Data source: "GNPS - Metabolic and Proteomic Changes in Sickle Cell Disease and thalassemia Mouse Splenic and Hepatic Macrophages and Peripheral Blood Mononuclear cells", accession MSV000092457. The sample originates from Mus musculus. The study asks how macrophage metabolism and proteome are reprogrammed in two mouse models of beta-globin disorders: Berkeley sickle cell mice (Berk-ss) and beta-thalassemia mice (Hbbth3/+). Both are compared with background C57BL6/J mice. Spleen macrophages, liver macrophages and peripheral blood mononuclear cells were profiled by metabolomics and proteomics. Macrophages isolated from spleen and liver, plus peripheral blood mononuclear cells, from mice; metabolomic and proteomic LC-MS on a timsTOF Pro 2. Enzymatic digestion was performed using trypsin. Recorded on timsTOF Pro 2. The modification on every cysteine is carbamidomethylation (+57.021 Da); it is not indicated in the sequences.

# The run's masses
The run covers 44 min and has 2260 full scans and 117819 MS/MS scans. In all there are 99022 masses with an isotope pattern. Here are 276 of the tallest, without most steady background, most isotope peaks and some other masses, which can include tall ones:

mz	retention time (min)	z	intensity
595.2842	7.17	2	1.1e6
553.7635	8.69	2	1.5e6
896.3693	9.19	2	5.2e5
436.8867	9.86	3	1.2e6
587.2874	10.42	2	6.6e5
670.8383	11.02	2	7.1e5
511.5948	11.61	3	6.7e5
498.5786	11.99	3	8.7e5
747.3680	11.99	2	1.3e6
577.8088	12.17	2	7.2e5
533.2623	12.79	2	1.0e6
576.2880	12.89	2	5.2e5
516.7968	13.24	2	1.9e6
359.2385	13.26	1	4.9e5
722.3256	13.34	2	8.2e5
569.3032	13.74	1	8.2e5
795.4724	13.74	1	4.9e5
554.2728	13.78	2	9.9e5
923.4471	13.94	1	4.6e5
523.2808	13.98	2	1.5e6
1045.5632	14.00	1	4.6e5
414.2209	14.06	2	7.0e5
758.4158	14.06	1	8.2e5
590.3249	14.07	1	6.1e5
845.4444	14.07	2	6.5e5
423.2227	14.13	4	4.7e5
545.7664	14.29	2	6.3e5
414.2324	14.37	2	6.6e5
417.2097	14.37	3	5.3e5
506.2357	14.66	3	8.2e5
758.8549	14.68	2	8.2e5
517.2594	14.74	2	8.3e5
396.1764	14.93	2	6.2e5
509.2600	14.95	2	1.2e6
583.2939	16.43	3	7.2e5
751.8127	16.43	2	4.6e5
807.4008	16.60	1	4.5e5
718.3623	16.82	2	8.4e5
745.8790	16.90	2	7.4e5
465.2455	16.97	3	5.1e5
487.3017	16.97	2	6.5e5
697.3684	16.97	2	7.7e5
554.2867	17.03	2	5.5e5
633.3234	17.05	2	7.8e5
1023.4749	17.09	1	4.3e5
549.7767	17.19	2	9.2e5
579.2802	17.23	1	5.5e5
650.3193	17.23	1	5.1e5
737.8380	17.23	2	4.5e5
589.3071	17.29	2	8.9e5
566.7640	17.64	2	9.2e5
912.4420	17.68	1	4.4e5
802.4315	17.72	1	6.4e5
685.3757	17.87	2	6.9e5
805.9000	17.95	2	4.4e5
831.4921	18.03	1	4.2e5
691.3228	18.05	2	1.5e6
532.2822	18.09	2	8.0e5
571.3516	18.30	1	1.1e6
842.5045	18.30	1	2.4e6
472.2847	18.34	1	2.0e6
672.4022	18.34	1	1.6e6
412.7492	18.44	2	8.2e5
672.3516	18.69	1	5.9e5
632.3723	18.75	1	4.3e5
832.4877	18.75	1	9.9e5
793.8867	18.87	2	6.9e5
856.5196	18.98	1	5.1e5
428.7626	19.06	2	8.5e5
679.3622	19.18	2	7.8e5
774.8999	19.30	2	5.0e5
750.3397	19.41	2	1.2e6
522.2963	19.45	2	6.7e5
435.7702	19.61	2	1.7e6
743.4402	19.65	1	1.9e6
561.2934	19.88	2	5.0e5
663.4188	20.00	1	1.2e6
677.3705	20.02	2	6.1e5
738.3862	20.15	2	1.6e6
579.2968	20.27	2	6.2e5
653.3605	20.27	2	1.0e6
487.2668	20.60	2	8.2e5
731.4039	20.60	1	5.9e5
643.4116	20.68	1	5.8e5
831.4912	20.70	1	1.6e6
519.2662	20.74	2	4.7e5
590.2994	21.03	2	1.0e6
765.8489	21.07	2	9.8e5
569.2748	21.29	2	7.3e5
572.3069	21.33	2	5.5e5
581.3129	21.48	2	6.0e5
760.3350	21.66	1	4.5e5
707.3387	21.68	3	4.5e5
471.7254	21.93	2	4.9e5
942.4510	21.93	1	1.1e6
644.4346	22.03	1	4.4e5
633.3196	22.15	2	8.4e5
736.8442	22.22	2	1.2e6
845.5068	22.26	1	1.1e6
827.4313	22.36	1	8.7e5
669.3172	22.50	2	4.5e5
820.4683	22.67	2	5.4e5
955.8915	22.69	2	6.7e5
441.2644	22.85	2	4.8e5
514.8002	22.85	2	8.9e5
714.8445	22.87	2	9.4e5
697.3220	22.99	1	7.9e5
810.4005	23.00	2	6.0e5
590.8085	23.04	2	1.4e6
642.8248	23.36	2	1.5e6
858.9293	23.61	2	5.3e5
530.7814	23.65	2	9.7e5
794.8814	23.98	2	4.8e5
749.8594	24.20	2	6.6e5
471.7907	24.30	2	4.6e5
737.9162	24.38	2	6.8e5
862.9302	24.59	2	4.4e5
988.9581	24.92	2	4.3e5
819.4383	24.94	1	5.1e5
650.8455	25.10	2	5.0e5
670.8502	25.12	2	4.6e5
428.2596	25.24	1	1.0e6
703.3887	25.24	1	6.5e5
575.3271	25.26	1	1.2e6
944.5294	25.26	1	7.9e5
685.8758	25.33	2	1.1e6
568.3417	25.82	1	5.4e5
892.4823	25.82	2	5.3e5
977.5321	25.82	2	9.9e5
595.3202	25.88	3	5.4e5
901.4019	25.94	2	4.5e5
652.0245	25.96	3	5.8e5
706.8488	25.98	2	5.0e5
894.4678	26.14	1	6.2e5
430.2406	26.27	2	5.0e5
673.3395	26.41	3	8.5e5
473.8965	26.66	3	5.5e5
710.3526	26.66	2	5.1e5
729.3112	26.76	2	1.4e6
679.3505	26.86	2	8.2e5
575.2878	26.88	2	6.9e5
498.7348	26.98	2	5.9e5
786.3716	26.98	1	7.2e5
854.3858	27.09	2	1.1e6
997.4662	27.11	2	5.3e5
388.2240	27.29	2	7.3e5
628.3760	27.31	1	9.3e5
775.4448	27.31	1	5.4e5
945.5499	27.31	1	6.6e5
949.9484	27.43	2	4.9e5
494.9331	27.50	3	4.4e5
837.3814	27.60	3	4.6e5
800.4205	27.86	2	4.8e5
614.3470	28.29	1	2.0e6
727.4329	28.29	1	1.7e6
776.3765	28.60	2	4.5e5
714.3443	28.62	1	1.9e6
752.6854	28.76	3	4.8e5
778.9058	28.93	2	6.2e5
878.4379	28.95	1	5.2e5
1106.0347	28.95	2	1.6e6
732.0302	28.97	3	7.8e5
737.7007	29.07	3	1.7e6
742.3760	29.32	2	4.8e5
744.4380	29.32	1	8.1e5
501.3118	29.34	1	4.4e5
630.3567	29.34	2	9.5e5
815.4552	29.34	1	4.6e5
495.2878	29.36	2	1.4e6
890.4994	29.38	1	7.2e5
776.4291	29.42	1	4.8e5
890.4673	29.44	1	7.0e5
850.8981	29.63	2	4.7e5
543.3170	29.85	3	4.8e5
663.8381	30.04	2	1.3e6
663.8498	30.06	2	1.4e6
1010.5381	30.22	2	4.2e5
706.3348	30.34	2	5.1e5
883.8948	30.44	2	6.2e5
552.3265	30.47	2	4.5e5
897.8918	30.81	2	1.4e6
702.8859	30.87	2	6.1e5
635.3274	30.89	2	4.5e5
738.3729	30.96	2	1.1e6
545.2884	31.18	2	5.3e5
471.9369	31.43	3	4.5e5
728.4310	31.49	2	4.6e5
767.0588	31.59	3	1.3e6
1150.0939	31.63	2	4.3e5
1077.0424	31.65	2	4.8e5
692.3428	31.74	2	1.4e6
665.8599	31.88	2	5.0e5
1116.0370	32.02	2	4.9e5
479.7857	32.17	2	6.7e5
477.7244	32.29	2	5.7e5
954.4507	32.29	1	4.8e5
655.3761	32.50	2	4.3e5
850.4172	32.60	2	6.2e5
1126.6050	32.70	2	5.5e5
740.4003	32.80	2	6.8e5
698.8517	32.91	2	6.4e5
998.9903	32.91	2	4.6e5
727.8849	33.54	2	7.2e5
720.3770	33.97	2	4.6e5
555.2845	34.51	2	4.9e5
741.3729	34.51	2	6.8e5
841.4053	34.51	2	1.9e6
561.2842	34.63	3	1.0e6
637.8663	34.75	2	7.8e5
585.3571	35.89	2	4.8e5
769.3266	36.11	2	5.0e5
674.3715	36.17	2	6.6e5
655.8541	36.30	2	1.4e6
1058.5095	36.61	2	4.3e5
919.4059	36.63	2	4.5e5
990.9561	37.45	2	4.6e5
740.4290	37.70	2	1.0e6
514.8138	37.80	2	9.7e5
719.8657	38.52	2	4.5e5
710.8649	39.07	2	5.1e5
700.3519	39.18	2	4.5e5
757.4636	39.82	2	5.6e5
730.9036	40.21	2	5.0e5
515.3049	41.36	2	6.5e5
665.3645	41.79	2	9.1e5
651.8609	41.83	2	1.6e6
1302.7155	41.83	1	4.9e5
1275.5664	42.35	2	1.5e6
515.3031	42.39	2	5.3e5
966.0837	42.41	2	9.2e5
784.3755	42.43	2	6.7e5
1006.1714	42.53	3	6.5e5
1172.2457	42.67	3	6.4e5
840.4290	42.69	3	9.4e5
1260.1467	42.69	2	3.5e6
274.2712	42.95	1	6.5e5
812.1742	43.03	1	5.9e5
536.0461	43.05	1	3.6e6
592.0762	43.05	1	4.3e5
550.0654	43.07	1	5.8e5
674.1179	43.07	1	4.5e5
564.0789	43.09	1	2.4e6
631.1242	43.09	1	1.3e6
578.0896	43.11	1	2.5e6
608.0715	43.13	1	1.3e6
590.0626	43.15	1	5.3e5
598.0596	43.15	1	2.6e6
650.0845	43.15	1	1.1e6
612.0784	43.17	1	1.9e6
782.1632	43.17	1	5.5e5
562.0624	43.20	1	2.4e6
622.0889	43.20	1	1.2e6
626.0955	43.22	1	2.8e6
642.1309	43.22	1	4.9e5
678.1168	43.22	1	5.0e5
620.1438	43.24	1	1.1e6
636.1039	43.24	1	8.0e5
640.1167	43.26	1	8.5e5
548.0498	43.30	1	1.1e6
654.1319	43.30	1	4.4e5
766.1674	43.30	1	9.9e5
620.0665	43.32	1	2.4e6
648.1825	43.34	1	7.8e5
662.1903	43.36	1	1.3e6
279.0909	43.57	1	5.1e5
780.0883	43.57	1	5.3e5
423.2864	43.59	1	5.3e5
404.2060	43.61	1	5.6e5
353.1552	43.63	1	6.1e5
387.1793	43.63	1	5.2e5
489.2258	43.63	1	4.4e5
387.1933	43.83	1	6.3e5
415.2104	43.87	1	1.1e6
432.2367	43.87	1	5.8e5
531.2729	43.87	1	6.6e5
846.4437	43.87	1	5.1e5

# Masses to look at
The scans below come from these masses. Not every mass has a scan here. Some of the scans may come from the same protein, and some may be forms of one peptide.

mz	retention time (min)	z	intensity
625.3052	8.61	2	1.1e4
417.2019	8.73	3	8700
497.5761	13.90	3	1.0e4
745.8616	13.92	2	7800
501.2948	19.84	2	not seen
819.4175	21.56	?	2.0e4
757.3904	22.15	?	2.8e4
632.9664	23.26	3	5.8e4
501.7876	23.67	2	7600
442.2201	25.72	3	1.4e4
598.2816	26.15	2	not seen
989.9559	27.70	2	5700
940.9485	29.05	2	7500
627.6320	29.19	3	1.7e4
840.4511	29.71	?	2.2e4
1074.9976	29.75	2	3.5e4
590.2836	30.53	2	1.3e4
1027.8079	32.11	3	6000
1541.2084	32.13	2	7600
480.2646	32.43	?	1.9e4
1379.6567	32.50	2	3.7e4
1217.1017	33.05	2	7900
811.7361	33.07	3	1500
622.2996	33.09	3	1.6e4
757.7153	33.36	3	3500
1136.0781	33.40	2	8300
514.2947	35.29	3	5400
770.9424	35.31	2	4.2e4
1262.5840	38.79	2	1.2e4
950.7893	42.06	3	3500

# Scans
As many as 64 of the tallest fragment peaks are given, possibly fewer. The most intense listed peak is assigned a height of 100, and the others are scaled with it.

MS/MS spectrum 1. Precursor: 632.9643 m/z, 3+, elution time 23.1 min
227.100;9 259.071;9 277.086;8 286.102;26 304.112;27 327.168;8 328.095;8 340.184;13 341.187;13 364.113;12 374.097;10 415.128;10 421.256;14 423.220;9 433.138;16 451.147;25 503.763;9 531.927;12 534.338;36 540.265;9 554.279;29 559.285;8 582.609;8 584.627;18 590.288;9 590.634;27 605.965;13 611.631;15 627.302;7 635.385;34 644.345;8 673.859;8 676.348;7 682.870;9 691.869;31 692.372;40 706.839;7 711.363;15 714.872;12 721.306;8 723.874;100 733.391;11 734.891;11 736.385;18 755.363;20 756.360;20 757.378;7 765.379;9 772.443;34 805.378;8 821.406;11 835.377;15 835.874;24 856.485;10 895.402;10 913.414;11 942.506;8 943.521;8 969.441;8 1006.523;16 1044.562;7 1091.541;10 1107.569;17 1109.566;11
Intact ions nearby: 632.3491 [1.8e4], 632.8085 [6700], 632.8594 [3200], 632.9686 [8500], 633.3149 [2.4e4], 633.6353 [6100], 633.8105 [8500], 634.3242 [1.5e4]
ID: SSEM[+15.9949]PELTSM[+15.9949]HTLFVR - confident
Source protein: Myeloperoxidase (Mpo, P11247)
Explained peaks:
y12++: 723.874
y12-CH4SO++ 13C: 692.372
y4+: 534.338
y6+: 772.443
y5+: 635.385
y12-CH4SO++: 691.869
y9++: 554.279
b3+: 304.112
b3-H2O+: 286.102
b4+: 451.147
y9+: 1107.569
y8+: 1006.523
b4-H2O+: 433.138
prec-CH4SO+++: 611.631
y3+: 421.256
internal PEL: 340.184
y12-H2O++: 714.872
internal SEM[+15.9949]: 364.113
y13+++: 531.927
internal EM[+15.9949]-H2O: 259.071
y8++: 503.763
internal PE: 227.100
internal EM[+15.9949]: 277.086
prec-NH3+++: 627.302

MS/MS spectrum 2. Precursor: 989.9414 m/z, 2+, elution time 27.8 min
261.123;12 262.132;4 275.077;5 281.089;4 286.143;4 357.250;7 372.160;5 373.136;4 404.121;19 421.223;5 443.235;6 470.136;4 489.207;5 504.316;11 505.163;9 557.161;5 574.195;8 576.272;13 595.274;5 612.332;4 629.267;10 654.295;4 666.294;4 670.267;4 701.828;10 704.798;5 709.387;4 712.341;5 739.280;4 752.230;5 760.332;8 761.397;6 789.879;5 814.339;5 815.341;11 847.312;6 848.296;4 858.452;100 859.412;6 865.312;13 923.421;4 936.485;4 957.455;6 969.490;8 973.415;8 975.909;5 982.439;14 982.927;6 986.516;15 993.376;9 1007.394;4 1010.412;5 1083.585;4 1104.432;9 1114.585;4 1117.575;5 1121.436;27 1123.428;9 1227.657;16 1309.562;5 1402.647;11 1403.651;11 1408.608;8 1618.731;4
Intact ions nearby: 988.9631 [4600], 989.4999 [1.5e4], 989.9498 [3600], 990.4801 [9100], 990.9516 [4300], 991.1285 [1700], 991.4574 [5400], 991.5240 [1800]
ID: NCETSCLQQPPCFPLK - confident
Source protein: Myeloperoxidase (Mpo, P11247)
Explained peaks:
y7+: 858.452
b9+: 1121.436
b3+: 404.121
y10+: 1227.657
y8+: 986.516
b7+: 865.312
y4+: 504.316
b4+: 505.163
b8+: 993.376
b5-H2O+: 574.195
y8-NH3+: 969.490
y3+: 357.250
y6+: 761.397
b7-H2O+: 847.312
internal SCLQ: 489.207
b6+: 752.230
b2+: 275.077
b7-NH3+: 848.296
y9+: 1114.585

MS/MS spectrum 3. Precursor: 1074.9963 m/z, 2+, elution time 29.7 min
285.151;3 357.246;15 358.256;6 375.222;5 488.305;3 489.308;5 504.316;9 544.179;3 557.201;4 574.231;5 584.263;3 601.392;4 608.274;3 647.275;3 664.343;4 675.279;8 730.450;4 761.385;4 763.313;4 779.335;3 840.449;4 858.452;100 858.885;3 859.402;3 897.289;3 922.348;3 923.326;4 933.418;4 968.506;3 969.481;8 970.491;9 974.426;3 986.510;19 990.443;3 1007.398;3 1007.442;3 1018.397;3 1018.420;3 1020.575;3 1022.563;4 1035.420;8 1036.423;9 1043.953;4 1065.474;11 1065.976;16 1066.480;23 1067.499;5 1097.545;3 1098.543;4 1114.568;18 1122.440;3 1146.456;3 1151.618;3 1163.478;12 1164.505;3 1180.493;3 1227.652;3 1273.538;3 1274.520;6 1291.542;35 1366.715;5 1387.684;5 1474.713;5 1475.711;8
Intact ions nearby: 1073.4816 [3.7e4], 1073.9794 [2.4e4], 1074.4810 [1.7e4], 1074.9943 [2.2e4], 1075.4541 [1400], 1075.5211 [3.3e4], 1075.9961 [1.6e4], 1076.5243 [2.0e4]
Compared with scan 2, this peptide measures about 170.11 Da heavier. The peaks in common include that scan's y3+, y4+, y7+, y8+, y9+ and y10+. Shifted by that mass: scan 2's b3+ to 574.231 (b5+ here), b4+ to 675.279 (b6+ here), b7+ to 1035.420 (b9+ here), b8+ to 1163.478 (b10+ here), b9+ to 1291.542 (b11+ here).
ID: GLNCETSCLQQPPCFPLK - confident
Source protein: Myeloperoxidase (Mpo, P11247)
Explained peaks:
y7+: 858.452
b11+: 1291.542
prec-NH3++: 1066.480
y8+: 986.510
y9+: 1114.568
y3+: 357.246
b10+: 1163.478
y4+: 504.316
y8-NH3+ 13C: 970.491
b9+ 13C: 1036.423
y12+ 13C: 1475.711
y8-NH3+: 969.481
b9+: 1035.420
b6+: 675.279
b11-NH3+: 1274.520
y11+: 1387.684
y12+: 1474.713
b5+: 574.231
b5-NH3+: 557.201
y5+: 664.343
a6+: 647.275
b9-NH3+: 1018.397
b10-NH3+: 1146.456
y10+: 1227.652
b3+: 285.151
y9-NH3+: 1097.545

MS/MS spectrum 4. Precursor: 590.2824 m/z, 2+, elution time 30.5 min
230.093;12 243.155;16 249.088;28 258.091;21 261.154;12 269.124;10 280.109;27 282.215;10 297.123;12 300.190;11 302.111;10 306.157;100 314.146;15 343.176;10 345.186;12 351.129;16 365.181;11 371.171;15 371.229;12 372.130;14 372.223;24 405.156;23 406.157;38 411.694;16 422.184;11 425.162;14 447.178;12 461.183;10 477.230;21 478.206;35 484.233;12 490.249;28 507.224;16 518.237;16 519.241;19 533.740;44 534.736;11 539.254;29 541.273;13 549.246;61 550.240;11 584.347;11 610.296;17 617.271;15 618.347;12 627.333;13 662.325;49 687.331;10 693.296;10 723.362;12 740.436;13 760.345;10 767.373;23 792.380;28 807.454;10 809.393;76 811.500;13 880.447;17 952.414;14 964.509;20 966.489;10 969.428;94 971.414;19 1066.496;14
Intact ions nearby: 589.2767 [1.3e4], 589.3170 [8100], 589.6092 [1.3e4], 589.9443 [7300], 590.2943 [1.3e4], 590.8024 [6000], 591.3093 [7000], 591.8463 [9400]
ID: IPCFLAGDMR - confident
Source protein: Myeloperoxidase (Mpo, P11247)
Explained peaks:
y2+: 306.157
y8+: 969.428
y7+: 809.393
y5+: 549.246
y6+: 662.325
y9++: 533.740
y4+: 478.206
a4+: 490.249
internal PCF: 405.156
internal PC: 258.091
b4+: 518.237
b3+: 371.171
internal PC-CO: 230.093
y4-NH3+: 461.183
a3+: 343.176

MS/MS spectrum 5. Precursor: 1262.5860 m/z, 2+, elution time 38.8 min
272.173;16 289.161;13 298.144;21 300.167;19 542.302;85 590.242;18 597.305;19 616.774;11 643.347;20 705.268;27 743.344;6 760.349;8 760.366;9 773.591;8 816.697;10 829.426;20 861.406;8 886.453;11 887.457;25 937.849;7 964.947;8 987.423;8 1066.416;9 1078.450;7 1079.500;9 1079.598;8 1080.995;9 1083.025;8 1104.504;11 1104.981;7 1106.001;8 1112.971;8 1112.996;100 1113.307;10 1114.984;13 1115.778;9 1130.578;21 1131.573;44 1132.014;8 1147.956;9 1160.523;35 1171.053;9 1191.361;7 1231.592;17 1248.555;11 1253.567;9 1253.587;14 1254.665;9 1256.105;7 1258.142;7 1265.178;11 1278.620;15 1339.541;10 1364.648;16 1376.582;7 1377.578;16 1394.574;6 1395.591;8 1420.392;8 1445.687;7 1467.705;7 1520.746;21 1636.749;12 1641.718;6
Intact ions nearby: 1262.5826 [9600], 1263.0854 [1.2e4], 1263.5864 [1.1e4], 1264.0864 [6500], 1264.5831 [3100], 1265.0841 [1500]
ID: WLPAEYEDGVSM[+15.9949]PFGWTPGVNR - confident
Source protein: Myeloperoxidase (Mpo, P11247)
Explained peaks:
y20++: 1112.996
y5+: 542.302
b10+: 1160.523
internal PAEYED: 705.268
y10+: 1130.578
y14+: 1520.746
y7+: 829.426
y6+: 643.347
b5+: 597.305
b2+: 300.167
internal PAEYE: 590.242
y12+: 1364.648
a2+: 272.173
prec-H2O++: 1253.587
y2+: 289.161
y8+: 886.453
y20-NH3++: 1104.504
b6+: 760.366
y20-CH4SO++: 1080.995
y13-H2O+: 1445.687
b12-H2O+: 1376.582
b12+: 1394.574

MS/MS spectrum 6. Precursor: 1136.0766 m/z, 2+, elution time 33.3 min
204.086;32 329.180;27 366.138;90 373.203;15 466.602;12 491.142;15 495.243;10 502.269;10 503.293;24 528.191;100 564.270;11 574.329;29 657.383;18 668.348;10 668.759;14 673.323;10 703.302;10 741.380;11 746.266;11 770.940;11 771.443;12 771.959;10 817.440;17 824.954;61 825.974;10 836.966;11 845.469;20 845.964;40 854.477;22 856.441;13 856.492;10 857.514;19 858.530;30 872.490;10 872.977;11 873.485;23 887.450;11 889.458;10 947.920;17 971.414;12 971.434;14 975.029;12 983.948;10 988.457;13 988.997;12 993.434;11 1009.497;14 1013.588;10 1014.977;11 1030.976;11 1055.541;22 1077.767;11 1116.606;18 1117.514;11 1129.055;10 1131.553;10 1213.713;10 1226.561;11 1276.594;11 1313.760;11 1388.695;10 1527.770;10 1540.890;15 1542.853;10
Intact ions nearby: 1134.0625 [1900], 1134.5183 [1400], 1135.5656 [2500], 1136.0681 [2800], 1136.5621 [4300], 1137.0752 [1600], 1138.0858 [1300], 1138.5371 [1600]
ID: N[+730.2644]LTNQLGLLAINTR - fairly confident
Source protein: Myeloperoxidase (Mpo, P11247)
Explained peaks:
oxonium Hex2HexNAc: 528.191
oxonium HexHexNAc: 366.138
oxonium HexNAc: 204.086
y5+: 574.329
b3+: 329.180
y4+: 503.293
b8+: 854.477
y8+: 857.514
y12++: 657.383
Y0+: 1540.890
Y0++ 13C: 771.443
y12+: 1313.760
b7+: 741.380
Y0++: 770.940
Y1++: 872.490

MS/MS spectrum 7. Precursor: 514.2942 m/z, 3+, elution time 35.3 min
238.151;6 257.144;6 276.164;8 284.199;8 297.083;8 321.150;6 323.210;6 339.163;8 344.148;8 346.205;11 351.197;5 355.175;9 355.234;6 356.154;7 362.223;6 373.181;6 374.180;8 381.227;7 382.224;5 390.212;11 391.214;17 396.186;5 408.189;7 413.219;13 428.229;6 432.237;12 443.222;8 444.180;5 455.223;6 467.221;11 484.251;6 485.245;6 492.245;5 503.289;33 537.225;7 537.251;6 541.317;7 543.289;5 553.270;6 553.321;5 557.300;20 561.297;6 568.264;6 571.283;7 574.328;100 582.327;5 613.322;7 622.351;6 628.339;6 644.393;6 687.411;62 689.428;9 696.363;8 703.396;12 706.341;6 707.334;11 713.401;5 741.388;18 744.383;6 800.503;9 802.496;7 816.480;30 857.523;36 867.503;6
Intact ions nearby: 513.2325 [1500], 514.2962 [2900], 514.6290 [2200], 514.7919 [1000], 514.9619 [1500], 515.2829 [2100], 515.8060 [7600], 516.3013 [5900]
ID: NLTNQLGLLAINTR - confident
Source protein: Myeloperoxidase (Mpo, P11247)
Explained peaks:
y5+: 574.328
y6+: 687.411
y8+: 857.523
y4+: 503.289
y5-NH3+: 557.300
b7+: 741.388
y3+: 390.212
y7+: 800.503
y2+: 276.164
b4+: 443.222
y10-NH3++: 541.317
b5+: 571.283
y3-NH3+: 373.181
internal GLLA: 355.234
b5-H2O+: 553.270
a5+: 543.289

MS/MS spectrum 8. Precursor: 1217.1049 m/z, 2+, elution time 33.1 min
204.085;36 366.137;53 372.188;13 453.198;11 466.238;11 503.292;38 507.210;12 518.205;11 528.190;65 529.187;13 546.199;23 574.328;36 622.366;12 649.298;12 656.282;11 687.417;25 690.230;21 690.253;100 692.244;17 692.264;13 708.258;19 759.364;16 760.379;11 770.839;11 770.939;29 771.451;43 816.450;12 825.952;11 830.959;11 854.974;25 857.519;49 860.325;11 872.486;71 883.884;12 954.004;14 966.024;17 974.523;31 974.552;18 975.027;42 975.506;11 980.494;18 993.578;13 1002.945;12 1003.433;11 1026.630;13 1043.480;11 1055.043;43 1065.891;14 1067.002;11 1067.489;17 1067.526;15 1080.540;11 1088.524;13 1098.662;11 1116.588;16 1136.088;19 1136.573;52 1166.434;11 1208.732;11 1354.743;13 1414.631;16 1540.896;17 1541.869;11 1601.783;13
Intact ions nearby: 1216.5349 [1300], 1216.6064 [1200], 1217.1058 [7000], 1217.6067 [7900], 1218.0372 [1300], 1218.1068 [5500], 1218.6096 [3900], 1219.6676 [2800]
ID: N[+892.3172]LTNQLGLLAINTR - fairly confident
Source protein: Myeloperoxidase (Mpo, P11247)
Explained peaks:
Y1++: 872.486
oxonium Hex2HexNAc: 528.190
oxonium HexHexNAc: 366.137
y8+: 857.519
Y3++: 1055.043
y4+: 503.292
y5+: 574.328
oxonium HexNAc: 204.085
Y0++: 770.939
y6+: 687.417
y10+: 1098.662

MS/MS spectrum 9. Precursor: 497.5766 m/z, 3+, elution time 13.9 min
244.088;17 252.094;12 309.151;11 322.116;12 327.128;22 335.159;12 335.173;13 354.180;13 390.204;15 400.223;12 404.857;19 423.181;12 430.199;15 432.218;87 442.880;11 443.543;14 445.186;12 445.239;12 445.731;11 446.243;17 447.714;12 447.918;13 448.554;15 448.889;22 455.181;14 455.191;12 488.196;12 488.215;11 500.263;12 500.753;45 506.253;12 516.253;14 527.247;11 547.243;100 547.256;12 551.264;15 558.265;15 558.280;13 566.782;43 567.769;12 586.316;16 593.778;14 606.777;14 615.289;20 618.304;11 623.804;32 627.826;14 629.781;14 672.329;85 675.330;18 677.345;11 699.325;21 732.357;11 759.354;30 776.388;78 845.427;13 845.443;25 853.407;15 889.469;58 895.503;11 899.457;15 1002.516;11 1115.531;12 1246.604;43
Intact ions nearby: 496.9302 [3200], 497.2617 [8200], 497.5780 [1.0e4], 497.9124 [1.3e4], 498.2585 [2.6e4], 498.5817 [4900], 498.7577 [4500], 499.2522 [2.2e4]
ID: FPNDQLTKDQER - confident
Source protein: Myeloperoxidase (Mpo, P11247)
Explained peaks:
y4+: 547.243
y3+: 432.218
y11++: 672.329
y6+: 776.388
y7+: 889.469
y8-NH3++: 500.753
y9++: 566.782
y10+: 1246.604
y10++: 623.804
y6-NH3+: 759.354
internal PND: 327.128
y11+++ 13C: 448.889
y10-NH3++: 615.289
y11+++: 448.554
y9-NH3++: 558.265
y8-H2O++: 500.263
y7++: 445.239
y9-NH3+: 1115.531

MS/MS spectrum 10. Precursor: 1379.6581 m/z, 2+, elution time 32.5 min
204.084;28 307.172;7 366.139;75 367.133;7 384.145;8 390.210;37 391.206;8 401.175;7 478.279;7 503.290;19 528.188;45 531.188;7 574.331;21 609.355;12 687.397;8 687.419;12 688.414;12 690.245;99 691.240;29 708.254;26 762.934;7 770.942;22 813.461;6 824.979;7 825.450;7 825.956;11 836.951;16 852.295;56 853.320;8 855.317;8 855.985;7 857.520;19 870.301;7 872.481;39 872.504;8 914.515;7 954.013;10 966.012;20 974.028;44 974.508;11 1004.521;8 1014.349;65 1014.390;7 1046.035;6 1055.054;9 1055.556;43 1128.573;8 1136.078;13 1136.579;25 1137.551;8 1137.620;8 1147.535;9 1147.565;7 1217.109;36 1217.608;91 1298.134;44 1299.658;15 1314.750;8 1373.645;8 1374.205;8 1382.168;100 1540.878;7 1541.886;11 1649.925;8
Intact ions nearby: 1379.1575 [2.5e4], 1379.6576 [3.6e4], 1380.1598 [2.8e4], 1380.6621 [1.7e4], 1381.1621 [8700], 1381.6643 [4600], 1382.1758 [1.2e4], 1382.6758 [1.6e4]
ID: N[+1216.4229]LTNQLGLLAINTR with an M+1 precursor - fairly confident
Source protein: Myeloperoxidase (Mpo, P11247)
Explained peaks:
Y5++ 13C: 1217.608
oxonium HexHexNAc: 366.139
oxonium Hex2HexNAc: 528.188
Y2++: 974.028
Y3++ 13C: 1055.556
Y1++: 872.481
y3+: 390.210
Y5++: 1217.109
oxonium HexNAc: 204.084
Y4++ 13C: 1136.579
Y0++: 770.942
y5+: 574.331
y8+: 857.520
y4+: 503.290
Y4++: 1136.078
y6+: 687.419
Y0+ 13C: 1541.886
Y3++: 1055.054
Y0+: 1540.878

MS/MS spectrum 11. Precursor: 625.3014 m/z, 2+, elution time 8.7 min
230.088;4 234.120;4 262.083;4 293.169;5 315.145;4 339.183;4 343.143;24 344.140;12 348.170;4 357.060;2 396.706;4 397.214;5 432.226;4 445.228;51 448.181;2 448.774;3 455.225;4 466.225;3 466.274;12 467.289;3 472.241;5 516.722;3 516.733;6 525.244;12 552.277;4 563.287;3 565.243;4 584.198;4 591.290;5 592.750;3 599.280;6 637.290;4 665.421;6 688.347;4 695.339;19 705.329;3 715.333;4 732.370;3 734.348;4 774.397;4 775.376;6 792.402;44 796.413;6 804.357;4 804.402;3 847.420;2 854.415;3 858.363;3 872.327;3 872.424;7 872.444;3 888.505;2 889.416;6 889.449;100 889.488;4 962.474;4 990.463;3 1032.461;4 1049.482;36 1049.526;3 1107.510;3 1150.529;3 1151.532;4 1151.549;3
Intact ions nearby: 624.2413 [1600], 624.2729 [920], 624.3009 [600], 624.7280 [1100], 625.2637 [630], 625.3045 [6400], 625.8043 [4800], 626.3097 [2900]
ID: VTCPPNDKYR - confident
Source protein: Myeloperoxidase (Mpo, P11247)
Explained peaks:
y7+: 889.449
y7++: 445.228
y6+: 792.402
y8+: 1049.482
b3-H2O+: 343.143
y5+: 695.339
y3+: 466.274
y8++: 525.244
y7-NH3+: 872.424
y8-NH3++: 516.733
y6-NH3+: 775.376
y6++: 396.706
y8-NH3+: 1032.461
y5++: 348.170
internal TC: 262.083
internal PNDK: 455.225
internal PPNDK: 552.277
y9+ 13C: 1151.532
y6-H2O+: 774.397
y4-H2O+: 563.287
y9+: 1150.529

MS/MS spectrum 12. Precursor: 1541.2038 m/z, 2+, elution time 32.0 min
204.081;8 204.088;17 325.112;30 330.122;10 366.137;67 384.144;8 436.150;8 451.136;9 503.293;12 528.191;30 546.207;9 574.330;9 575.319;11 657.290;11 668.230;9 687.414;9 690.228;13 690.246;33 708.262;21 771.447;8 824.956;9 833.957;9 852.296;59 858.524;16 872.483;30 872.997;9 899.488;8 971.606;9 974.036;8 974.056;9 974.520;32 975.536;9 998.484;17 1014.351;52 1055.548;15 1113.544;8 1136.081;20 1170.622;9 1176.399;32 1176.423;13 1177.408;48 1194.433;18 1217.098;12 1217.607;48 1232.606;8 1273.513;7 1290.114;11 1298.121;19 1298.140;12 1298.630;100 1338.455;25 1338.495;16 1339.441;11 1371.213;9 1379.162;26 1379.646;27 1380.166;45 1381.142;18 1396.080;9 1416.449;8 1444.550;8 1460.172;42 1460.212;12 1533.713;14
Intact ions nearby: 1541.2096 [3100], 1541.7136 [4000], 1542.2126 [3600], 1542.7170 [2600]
ID: N[+1540.5285]LTNQLGLLAINTR - fairly confident
Source protein: Myeloperoxidase (Mpo, P11247)
Explained peaks:
oxonium HexHexNAc: 366.137
Y1++: 872.483
oxonium Hex2HexNAc: 528.191
Y4++: 1136.081
oxonium HexNAc: 204.088
y4+: 503.293
Y5++: 1217.098
y5+: 574.330
y6+: 687.414
Y2++: 974.036

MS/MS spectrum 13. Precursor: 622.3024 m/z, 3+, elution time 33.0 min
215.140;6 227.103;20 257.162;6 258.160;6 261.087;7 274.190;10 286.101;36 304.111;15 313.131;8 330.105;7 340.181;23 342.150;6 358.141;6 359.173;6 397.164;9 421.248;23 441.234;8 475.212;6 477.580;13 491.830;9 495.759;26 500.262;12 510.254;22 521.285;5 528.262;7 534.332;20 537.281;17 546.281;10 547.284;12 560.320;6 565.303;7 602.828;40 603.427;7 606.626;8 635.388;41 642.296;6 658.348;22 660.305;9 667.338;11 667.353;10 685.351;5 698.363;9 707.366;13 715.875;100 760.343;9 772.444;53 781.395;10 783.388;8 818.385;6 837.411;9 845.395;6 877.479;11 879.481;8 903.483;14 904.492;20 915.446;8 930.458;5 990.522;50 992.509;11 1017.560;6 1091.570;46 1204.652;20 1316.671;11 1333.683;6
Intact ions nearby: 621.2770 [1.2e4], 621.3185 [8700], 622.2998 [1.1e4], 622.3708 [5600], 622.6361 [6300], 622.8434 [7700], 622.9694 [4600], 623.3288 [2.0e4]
Compared with scan 1, this peptide measures about 31.99 Da lighter. Recurring here: that scan's b3+, y3+, y4+, y5+ and y6+.
ID: SSEMPELTSMHTLFVR - confident
Source protein: Myeloperoxidase (Mpo, P11247)
Explained peaks:
y12++: 715.875
y6+: 772.444
y8+: 990.522
y9+: 1091.570
y5+: 635.388
y10++: 602.828
b3-H2O+: 286.101
y8++: 495.759
y3+: 421.248
y11-H2O++: 658.348
internal PE: 227.103
y4+: 534.332
y10+: 1204.652
y9-H2O++: 537.281
b3+: 304.111
y7+: 903.483
y12-NH3++: 707.366
y11-NH3+: 1316.671
y11++: 667.353
y13++: 781.395
y2+: 274.190
y9++: 546.281
y14-NH3++: 837.411
internal PELT: 441.234
internal EM: 261.087
internal PELTS: 528.262
y2-NH3+: 257.162
internal LT: 215.140
internal EMP: 358.141
y11+: 1333.683

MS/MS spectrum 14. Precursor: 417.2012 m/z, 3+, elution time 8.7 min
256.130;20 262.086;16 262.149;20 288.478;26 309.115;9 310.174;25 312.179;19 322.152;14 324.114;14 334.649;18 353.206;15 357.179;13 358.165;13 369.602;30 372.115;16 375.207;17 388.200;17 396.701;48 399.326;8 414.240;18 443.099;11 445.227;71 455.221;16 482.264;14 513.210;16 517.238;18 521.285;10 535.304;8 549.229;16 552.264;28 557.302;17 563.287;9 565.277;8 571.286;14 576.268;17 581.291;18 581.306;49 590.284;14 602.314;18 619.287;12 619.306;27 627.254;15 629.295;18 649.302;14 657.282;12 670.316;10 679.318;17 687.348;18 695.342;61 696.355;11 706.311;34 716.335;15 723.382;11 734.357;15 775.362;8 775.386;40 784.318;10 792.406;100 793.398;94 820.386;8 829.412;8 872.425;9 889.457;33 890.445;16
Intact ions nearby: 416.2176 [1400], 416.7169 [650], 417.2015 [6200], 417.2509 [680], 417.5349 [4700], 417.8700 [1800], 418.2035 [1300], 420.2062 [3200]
The same neutral mass as scan 11, at another charge and at about the same time. The peaks in common include that scan's y5+, y6+, y6++, y7+ and y7++.
ID: VTCPPNDKYR - confident
Source protein: Myeloperoxidase (Mpo, P11247)
Explained peaks:
y6+: 792.406
y7++: 445.227
y5+: 695.342
y4+: 581.306
y6++: 396.701
y7+: 889.457
internal PNDK: 455.221
b7+: 784.318
y7-NH3+: 872.425
y4-H2O+: 563.287
y6-NH3+: 775.362

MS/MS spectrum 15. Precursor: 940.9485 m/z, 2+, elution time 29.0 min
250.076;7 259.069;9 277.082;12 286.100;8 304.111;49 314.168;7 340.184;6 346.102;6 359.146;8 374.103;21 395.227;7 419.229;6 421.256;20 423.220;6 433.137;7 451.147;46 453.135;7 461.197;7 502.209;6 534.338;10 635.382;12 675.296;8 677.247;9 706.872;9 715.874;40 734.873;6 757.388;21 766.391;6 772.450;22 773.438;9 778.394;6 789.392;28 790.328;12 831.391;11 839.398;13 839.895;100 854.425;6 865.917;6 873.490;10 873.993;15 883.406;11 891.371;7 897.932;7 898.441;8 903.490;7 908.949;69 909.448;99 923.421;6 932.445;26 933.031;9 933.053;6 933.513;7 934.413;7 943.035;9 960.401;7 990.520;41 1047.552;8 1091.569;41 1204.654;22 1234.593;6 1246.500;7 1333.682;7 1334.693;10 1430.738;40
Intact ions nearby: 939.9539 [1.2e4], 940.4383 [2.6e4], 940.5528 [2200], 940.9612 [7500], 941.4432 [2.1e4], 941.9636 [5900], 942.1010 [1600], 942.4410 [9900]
Compared with scan 1, this peptide measures about 15.99 Da lighter. The peaks in common include that scan's b3+, b4+, y3+, y4+, y5+ and y6+. Moved by the same mass, divided by the ion's charge: scan 1's y8+ to 990.520, y9+ to 1091.569, y12++ to 715.874.
ID: SSEM[+15.9949]PELTSMHTLFVR - confident
Source protein: Myeloperoxidase (Mpo, P11247)
Explained peaks:
prec-CH4SO++ 13C: 909.448
prec-CH4SO++: 908.949
b3+: 304.111
b4+: 451.147
y9+: 1091.569
y8+: 990.520
y12++: 715.874
y12+: 1430.738
y13++: 789.392
prec-NH3++: 932.445
y6+: 772.450
y10+: 1204.654
y13-CH4SO++: 757.388
y3+: 421.256
y5+: 635.382
b7+: 790.328
internal EM[+15.9949]: 277.082
y4+: 534.338
y11+ 13C: 1334.693
b6+: 677.247
y12-H2O++: 706.872
b3-H2O+: 286.100
y11+: 1333.682
y7+: 903.490
b4-H2O+: 433.137
b9-H2O+: 960.401
b11+: 1246.500
b8+: 891.371
internal PEL: 340.184

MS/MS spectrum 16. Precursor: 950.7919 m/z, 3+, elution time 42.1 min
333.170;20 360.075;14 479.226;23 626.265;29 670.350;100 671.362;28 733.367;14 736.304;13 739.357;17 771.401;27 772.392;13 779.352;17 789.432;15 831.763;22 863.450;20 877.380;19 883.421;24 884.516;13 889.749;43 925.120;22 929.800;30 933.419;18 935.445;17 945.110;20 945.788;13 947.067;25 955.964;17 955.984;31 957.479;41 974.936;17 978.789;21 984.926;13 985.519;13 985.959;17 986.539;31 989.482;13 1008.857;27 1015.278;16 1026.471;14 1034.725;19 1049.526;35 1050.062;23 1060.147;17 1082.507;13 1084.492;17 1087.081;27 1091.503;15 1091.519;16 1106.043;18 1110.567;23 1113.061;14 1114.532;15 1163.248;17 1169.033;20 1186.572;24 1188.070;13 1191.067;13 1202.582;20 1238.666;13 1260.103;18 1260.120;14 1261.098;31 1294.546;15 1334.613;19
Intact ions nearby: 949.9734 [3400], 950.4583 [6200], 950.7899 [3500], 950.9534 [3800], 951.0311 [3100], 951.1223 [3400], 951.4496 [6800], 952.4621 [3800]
ID: ALM[+15.9949]FM[+15.9949]QWGQFLDHDITLTPEPATR - fairly confident
Source protein: Myeloperoxidase (Mpo, P11247)
Explained peaks:
y6+: 670.350
y17++: 955.984
b5+: 626.265
y7+: 771.401
y20++: 1186.572
b4+: 479.226
y15++: 863.450
prec-NH3+++: 945.110
y21++: 1260.103
b15++: 933.419
b16-H2O++: 974.936
y13++: 733.367
y19++: 1113.061
b6-H2O+: 736.304
y9+: 985.519
b18-NH3++: 1082.507

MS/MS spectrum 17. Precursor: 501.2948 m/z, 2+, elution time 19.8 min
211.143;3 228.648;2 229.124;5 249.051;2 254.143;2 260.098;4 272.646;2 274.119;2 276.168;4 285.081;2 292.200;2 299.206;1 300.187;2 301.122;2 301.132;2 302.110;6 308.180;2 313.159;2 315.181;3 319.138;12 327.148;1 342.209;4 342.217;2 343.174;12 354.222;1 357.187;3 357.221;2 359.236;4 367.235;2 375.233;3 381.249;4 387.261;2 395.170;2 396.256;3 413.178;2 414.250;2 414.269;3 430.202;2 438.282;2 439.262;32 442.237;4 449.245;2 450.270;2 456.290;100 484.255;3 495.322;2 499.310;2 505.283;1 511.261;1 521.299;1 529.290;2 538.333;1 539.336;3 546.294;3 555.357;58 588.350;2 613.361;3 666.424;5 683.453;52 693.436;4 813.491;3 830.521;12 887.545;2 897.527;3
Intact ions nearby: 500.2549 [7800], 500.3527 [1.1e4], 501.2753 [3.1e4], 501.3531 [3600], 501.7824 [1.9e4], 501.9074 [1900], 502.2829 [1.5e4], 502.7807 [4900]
ID: NGFKVPLAR - confident
Source protein: Myeloperoxidase (Mpo, P11247)
Explained peaks:
y4+: 456.290
y5+: 555.357
y6+: 683.453
y4-NH3+: 439.262
y7+: 830.521
b3+: 319.138
b3-NH3+: 302.110
y2-NH3+: 229.124
y6-NH3+: 666.424
y3+: 359.236
internal FK: 276.168
internal VPLA: 381.249
internal PL: 211.143
y7-NH3+: 813.491
b5+: 546.294
y4++: 228.648
y3-NH3+: 342.217
y8+: 887.545
b3-H2O+: 301.132
y4-H2O+: 438.282
b4-NH3+: 430.202
y5-NH3+: 538.333

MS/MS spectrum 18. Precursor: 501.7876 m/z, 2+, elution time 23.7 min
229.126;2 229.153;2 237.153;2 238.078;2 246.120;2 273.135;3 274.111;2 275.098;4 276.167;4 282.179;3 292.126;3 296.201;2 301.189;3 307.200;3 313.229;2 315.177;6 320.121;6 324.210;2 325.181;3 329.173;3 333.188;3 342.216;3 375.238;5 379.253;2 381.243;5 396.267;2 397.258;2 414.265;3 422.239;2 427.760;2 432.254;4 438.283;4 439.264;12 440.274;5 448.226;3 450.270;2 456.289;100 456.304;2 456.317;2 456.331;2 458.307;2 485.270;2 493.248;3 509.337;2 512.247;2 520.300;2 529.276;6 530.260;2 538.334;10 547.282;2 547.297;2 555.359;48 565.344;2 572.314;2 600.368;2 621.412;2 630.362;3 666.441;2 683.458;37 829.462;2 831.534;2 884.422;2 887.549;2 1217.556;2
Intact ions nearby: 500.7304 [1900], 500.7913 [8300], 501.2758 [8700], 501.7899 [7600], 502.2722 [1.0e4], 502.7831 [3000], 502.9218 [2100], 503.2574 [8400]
Compared with scan 17, this peptide measures about 0.99 Da heavier. Shared peaks include scan 17's y4+, y5+, y6+ and y8+. Moved by the same mass: scan 17's b3+ to 320.121, b5+ to 547.282.
ID: N[+0.9840]GFKVPLAR - confident
Source protein: Myeloperoxidase (Mpo, P11247)
Explained peaks:
y4+: 456.289
y5+: 555.359
y6+: 683.458
y4-NH3+: 439.264
y5-NH3+: 538.334
b5-H2O+: 529.276
b3+: 320.121
internal FKV: 375.238
internal FK: 276.167
y4-H2O+: 438.283
y3-NH3+: 342.216
internal PLA: 282.179
a3+: 292.126
b4+: 448.226
y2-NH3+: 229.126
b5-NH3+: 530.260
y8+: 887.549
b5+: 547.282
y6-NH3+: 666.441

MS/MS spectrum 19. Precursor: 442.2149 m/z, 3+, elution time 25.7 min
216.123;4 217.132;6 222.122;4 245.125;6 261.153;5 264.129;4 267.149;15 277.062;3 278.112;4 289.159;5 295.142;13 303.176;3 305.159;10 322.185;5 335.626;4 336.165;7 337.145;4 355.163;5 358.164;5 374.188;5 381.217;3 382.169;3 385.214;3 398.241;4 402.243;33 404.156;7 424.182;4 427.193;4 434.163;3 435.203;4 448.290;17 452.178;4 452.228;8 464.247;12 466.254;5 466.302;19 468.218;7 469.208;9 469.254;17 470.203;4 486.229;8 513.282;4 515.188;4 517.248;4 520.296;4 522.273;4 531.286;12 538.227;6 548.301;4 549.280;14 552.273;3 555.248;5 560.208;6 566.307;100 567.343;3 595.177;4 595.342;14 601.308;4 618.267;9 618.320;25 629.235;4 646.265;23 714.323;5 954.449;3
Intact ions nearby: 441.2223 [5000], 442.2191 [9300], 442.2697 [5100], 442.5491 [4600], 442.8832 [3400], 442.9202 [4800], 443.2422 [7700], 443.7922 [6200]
ID: NQKDCIPFFR - confident
Source protein: Myeloperoxidase (Mpo, P11247)
Explained peaks:
y4+: 566.307
b5+: 646.265
y3+: 469.254
y4-NH3+: 549.280
y2-NH3+: 305.159
b4-NH3+: 469.208
a5+: 618.267
y3-NH3+: 452.228
b4+: 486.229
internal KDC: 404.156
b4-H2O+: 468.218
y2+: 322.185
b5-NH3+: 629.235
y7+: 954.449

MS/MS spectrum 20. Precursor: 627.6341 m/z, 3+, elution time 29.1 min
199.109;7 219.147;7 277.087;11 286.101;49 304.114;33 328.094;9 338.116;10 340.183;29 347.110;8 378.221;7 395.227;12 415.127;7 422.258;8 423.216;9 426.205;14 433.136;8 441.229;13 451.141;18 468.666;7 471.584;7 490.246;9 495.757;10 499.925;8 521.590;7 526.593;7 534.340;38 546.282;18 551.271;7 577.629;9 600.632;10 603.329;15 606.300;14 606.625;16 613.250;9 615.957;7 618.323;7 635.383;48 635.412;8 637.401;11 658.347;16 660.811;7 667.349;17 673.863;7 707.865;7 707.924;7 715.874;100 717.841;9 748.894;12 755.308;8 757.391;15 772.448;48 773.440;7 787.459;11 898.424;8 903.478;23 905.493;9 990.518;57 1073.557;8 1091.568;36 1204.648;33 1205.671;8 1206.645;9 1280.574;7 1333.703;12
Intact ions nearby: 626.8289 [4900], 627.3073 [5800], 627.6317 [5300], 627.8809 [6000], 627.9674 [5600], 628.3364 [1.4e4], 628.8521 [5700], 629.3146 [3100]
Same neutral mass as scan 15, in a different charge state and at about the same time. Recurring here: scan 15's y5+, y6+, y7+, y8+, y9+, y10+, y11+ and y12++.
ID: SSEM[+15.9949]PELTSMHTLFVR - confident
Source protein: Myeloperoxidase (Mpo, P11247)
Explained peaks:
y12++: 715.874
y8+: 990.518
b3-H2O+: 286.101
y5+: 635.383
y6+: 772.448
y4+: 534.340
y9+: 1091.568
b3+: 304.114
y10+: 1204.648
y7+: 903.478
y9++: 546.282
b4+: 451.141
y11++: 667.349
y11-H2O++: 658.347
prec-CH4SO+++: 606.300
y11+: 1333.703
y8++: 495.757
b4-H2O+: 433.136
y9-H2O+: 1073.557
y6-NH3++: 378.221
y13+++: 526.593

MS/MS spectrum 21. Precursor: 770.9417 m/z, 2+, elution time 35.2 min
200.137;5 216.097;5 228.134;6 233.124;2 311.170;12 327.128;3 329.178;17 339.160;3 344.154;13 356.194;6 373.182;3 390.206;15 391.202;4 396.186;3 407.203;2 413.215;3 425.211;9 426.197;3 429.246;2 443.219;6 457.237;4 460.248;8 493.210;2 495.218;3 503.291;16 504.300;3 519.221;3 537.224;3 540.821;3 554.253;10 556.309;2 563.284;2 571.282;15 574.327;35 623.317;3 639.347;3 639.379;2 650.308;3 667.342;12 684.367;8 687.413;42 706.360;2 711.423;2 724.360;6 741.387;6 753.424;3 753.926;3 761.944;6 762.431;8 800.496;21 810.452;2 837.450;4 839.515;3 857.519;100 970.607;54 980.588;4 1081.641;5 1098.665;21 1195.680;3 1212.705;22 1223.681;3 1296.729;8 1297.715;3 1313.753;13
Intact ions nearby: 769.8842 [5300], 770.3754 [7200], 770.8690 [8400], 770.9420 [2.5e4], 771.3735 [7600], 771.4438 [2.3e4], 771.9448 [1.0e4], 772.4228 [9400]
Same neutral mass as scan 7, at another charge and at about the same time. Recurring here: scan 7's b5+, b7+, y3+, y4+, y5+, y6+, y7+ and y8+.
ID: NLTNQLGLLAINTR - confident
Source protein: Myeloperoxidase (Mpo, P11247)
Explained peaks:
y8+: 857.519
y9+: 970.607
y6+: 687.413
y5+: 574.327
y11+: 1212.705
y7+: 800.496
y10+: 1098.665
b3+: 329.178
y4+: 503.291
b5+: 571.282
y3+: 390.206
internal TNQ: 344.154
y12+: 1313.753
b6-NH3+: 667.342
b3-H2O+: 311.170
b5-NH3+: 554.253
b4-H2O+: 425.211
b6+: 684.367
y12-NH3+: 1296.729
prec-NH3++: 762.431
b7+: 741.387
b2+: 228.134
b4+: 443.219
internal NQL: 356.194
b7-NH3+: 724.360
prec-H2O++: 761.944
y10-NH3+: 1081.641
internal TN: 216.097
a2+: 200.137
b8-NH3+: 837.450
internal LTNQ: 457.237
y11-NH3+: 1195.680
y10-H2O++: 540.821
y3-NH3+: 373.182
internal NQLG: 413.215
b4-NH3+: 426.197
y8-H2O+: 839.515

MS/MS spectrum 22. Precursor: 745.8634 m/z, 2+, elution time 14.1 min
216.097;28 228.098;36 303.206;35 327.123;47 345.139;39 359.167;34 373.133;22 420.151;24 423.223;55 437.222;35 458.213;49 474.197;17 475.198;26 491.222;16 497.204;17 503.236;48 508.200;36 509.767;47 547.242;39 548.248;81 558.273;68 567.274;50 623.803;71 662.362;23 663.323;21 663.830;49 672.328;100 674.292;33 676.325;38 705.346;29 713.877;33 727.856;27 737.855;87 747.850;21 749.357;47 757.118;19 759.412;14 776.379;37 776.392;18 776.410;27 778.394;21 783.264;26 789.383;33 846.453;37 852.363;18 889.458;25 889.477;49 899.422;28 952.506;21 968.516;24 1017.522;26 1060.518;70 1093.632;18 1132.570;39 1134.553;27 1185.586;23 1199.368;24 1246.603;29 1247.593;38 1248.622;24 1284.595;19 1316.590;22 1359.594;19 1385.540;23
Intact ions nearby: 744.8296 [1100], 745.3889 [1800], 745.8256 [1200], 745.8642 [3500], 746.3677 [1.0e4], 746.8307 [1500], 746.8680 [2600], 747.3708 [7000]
Same neutral mass as scan 9, in a different charge state and at about the same time. The peaks in common include that scan's y4+, y6+, y7+, y10+, y10++ and y11++.
ID: FPNDQLTKDQER - confident
Source protein: Myeloperoxidase (Mpo, P11247)
Explained peaks:
y11++: 672.328
y10++: 623.803
y9-NH3++: 558.273
y11-NH3++: 663.830
y7+: 889.477
y4+: 547.242
y9+: 1132.570
b3+: 359.167
y10+: 1246.603
y8+: 1017.522
internal DQE: 373.133
b11+: 1316.590
y11-H2O++: 663.323
y6+: 776.392
b4+: 474.197

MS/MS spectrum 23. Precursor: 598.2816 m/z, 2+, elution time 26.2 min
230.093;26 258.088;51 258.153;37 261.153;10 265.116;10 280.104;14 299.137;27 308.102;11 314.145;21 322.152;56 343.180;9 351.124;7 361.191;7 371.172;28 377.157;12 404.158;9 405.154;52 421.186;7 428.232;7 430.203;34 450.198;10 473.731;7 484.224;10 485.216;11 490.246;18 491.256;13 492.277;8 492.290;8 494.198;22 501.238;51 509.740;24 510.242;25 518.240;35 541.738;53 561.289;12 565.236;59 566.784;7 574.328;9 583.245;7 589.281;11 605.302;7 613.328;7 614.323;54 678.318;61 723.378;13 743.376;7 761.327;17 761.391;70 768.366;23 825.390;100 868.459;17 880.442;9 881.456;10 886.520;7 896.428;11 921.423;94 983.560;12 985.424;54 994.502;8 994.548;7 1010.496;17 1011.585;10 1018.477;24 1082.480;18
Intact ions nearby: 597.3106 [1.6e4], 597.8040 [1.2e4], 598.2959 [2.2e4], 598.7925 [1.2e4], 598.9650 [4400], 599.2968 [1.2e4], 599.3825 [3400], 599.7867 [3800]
Against scan 4, the neutral mass is about 16.00 Da heavier. Shared peaks include scan 4's b3+ and b4+. Shifted by that mass: that scan's y2+ to 322.152, y4+ to 494.198, y5+ to 565.236, y6+ to 678.318, y7+ to 825.390.
ID: IPCFLAGDM[+15.9949]R - confident
Source protein: Myeloperoxidase (Mpo, P11247)
Explained peaks:
y7+: 825.390
y8-CH4SO+: 921.423
y7-CH4SO+: 761.391
y6+: 678.318
y5+: 565.236
y2+: 322.152
y8+: 985.424
y6-CH4SO+: 614.323
y9++: 541.738
internal PCF: 405.154
y5-CH4SO+: 501.238
y2-CH4SO+: 258.153
b4+: 518.240
y4-CH4SO+: 430.203
b3+: 371.172
y9-CH4SO++ 13C: 510.242
y9-CH4SO++: 509.740
y9-CH4SO+: 1018.477
y4+: 494.198
a4+: 490.246
y9+: 1082.480
prec-H2O++: 589.281
a3+: 343.180
internal CFL: 421.186

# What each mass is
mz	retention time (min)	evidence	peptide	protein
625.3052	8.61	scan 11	VTCPPNDKYR	Mpo
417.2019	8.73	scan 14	VTCPPNDKYR	Mpo
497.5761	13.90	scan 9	FPNDQLTKDQER	Mpo
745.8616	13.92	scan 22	FPNDQLTKDQER	Mpo
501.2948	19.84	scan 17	NGFKVPLAR	Mpo
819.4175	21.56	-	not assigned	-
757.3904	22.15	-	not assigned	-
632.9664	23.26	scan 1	SSEM[+15.9949]PELTSM[+15.9949]HTLFVR	Mpo
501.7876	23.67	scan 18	N[+0.9840]GFKVPLAR	Mpo
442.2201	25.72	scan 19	NQKDCIPFFR	Mpo
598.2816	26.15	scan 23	IPCFLAGDM[+15.9949]R	Mpo
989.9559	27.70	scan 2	NCETSCLQQPPCFPLK	Mpo
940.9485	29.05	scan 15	SSEM[+15.9949]PELTSMHTLFVR	Mpo
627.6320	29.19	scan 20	SSEM[+15.9949]PELTSMHTLFVR	Mpo
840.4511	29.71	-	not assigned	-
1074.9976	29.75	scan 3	GLNCETSCLQQPPCFPLK	Mpo
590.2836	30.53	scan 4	IPCFLAGDMR	Mpo
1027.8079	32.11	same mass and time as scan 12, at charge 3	N[+1540.5285]LTNQLGLLAINTR	Mpo
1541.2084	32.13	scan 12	N[+1540.5285]LTNQLGLLAINTR	Mpo
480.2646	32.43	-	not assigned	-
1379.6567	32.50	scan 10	N[+1216.4229]LTNQLGLLAINTR with an M+1 precursor	Mpo
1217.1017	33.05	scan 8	N[+892.3172]LTNQLGLLAINTR	Mpo
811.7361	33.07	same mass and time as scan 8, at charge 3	N[+892.3172]LTNQLGLLAINTR	Mpo
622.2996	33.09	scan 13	SSEMPELTSMHTLFVR	Mpo
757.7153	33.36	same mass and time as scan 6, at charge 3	N[+730.2644]LTNQLGLLAINTR	Mpo
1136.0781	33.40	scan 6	N[+730.2644]LTNQLGLLAINTR	Mpo
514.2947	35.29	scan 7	NLTNQLGLLAINTR	Mpo
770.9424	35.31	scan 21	NLTNQLGLLAINTR	Mpo
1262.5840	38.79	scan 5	WLPAEYEDGVSM[+15.9949]PFGWTPGVNR	Mpo
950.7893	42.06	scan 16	ALM[+15.9949]FM[+15.9949]QWGQFLDHDITLTPEPATR	Mpo

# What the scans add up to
- Scans 1, 2, 3, 4, 5, 6, 7, 8, 9, 10, 11, 12, 13, 14, 15, 16, 17, 18, 19, 20, 21, 22 and 23: 11 peptides of Myeloperoxidase (Mpo, P11247). These scans cover residues 139-148, 172-202, 211-246, 252-269, 279-288, 329-342 and 370-395 of its 718 residues.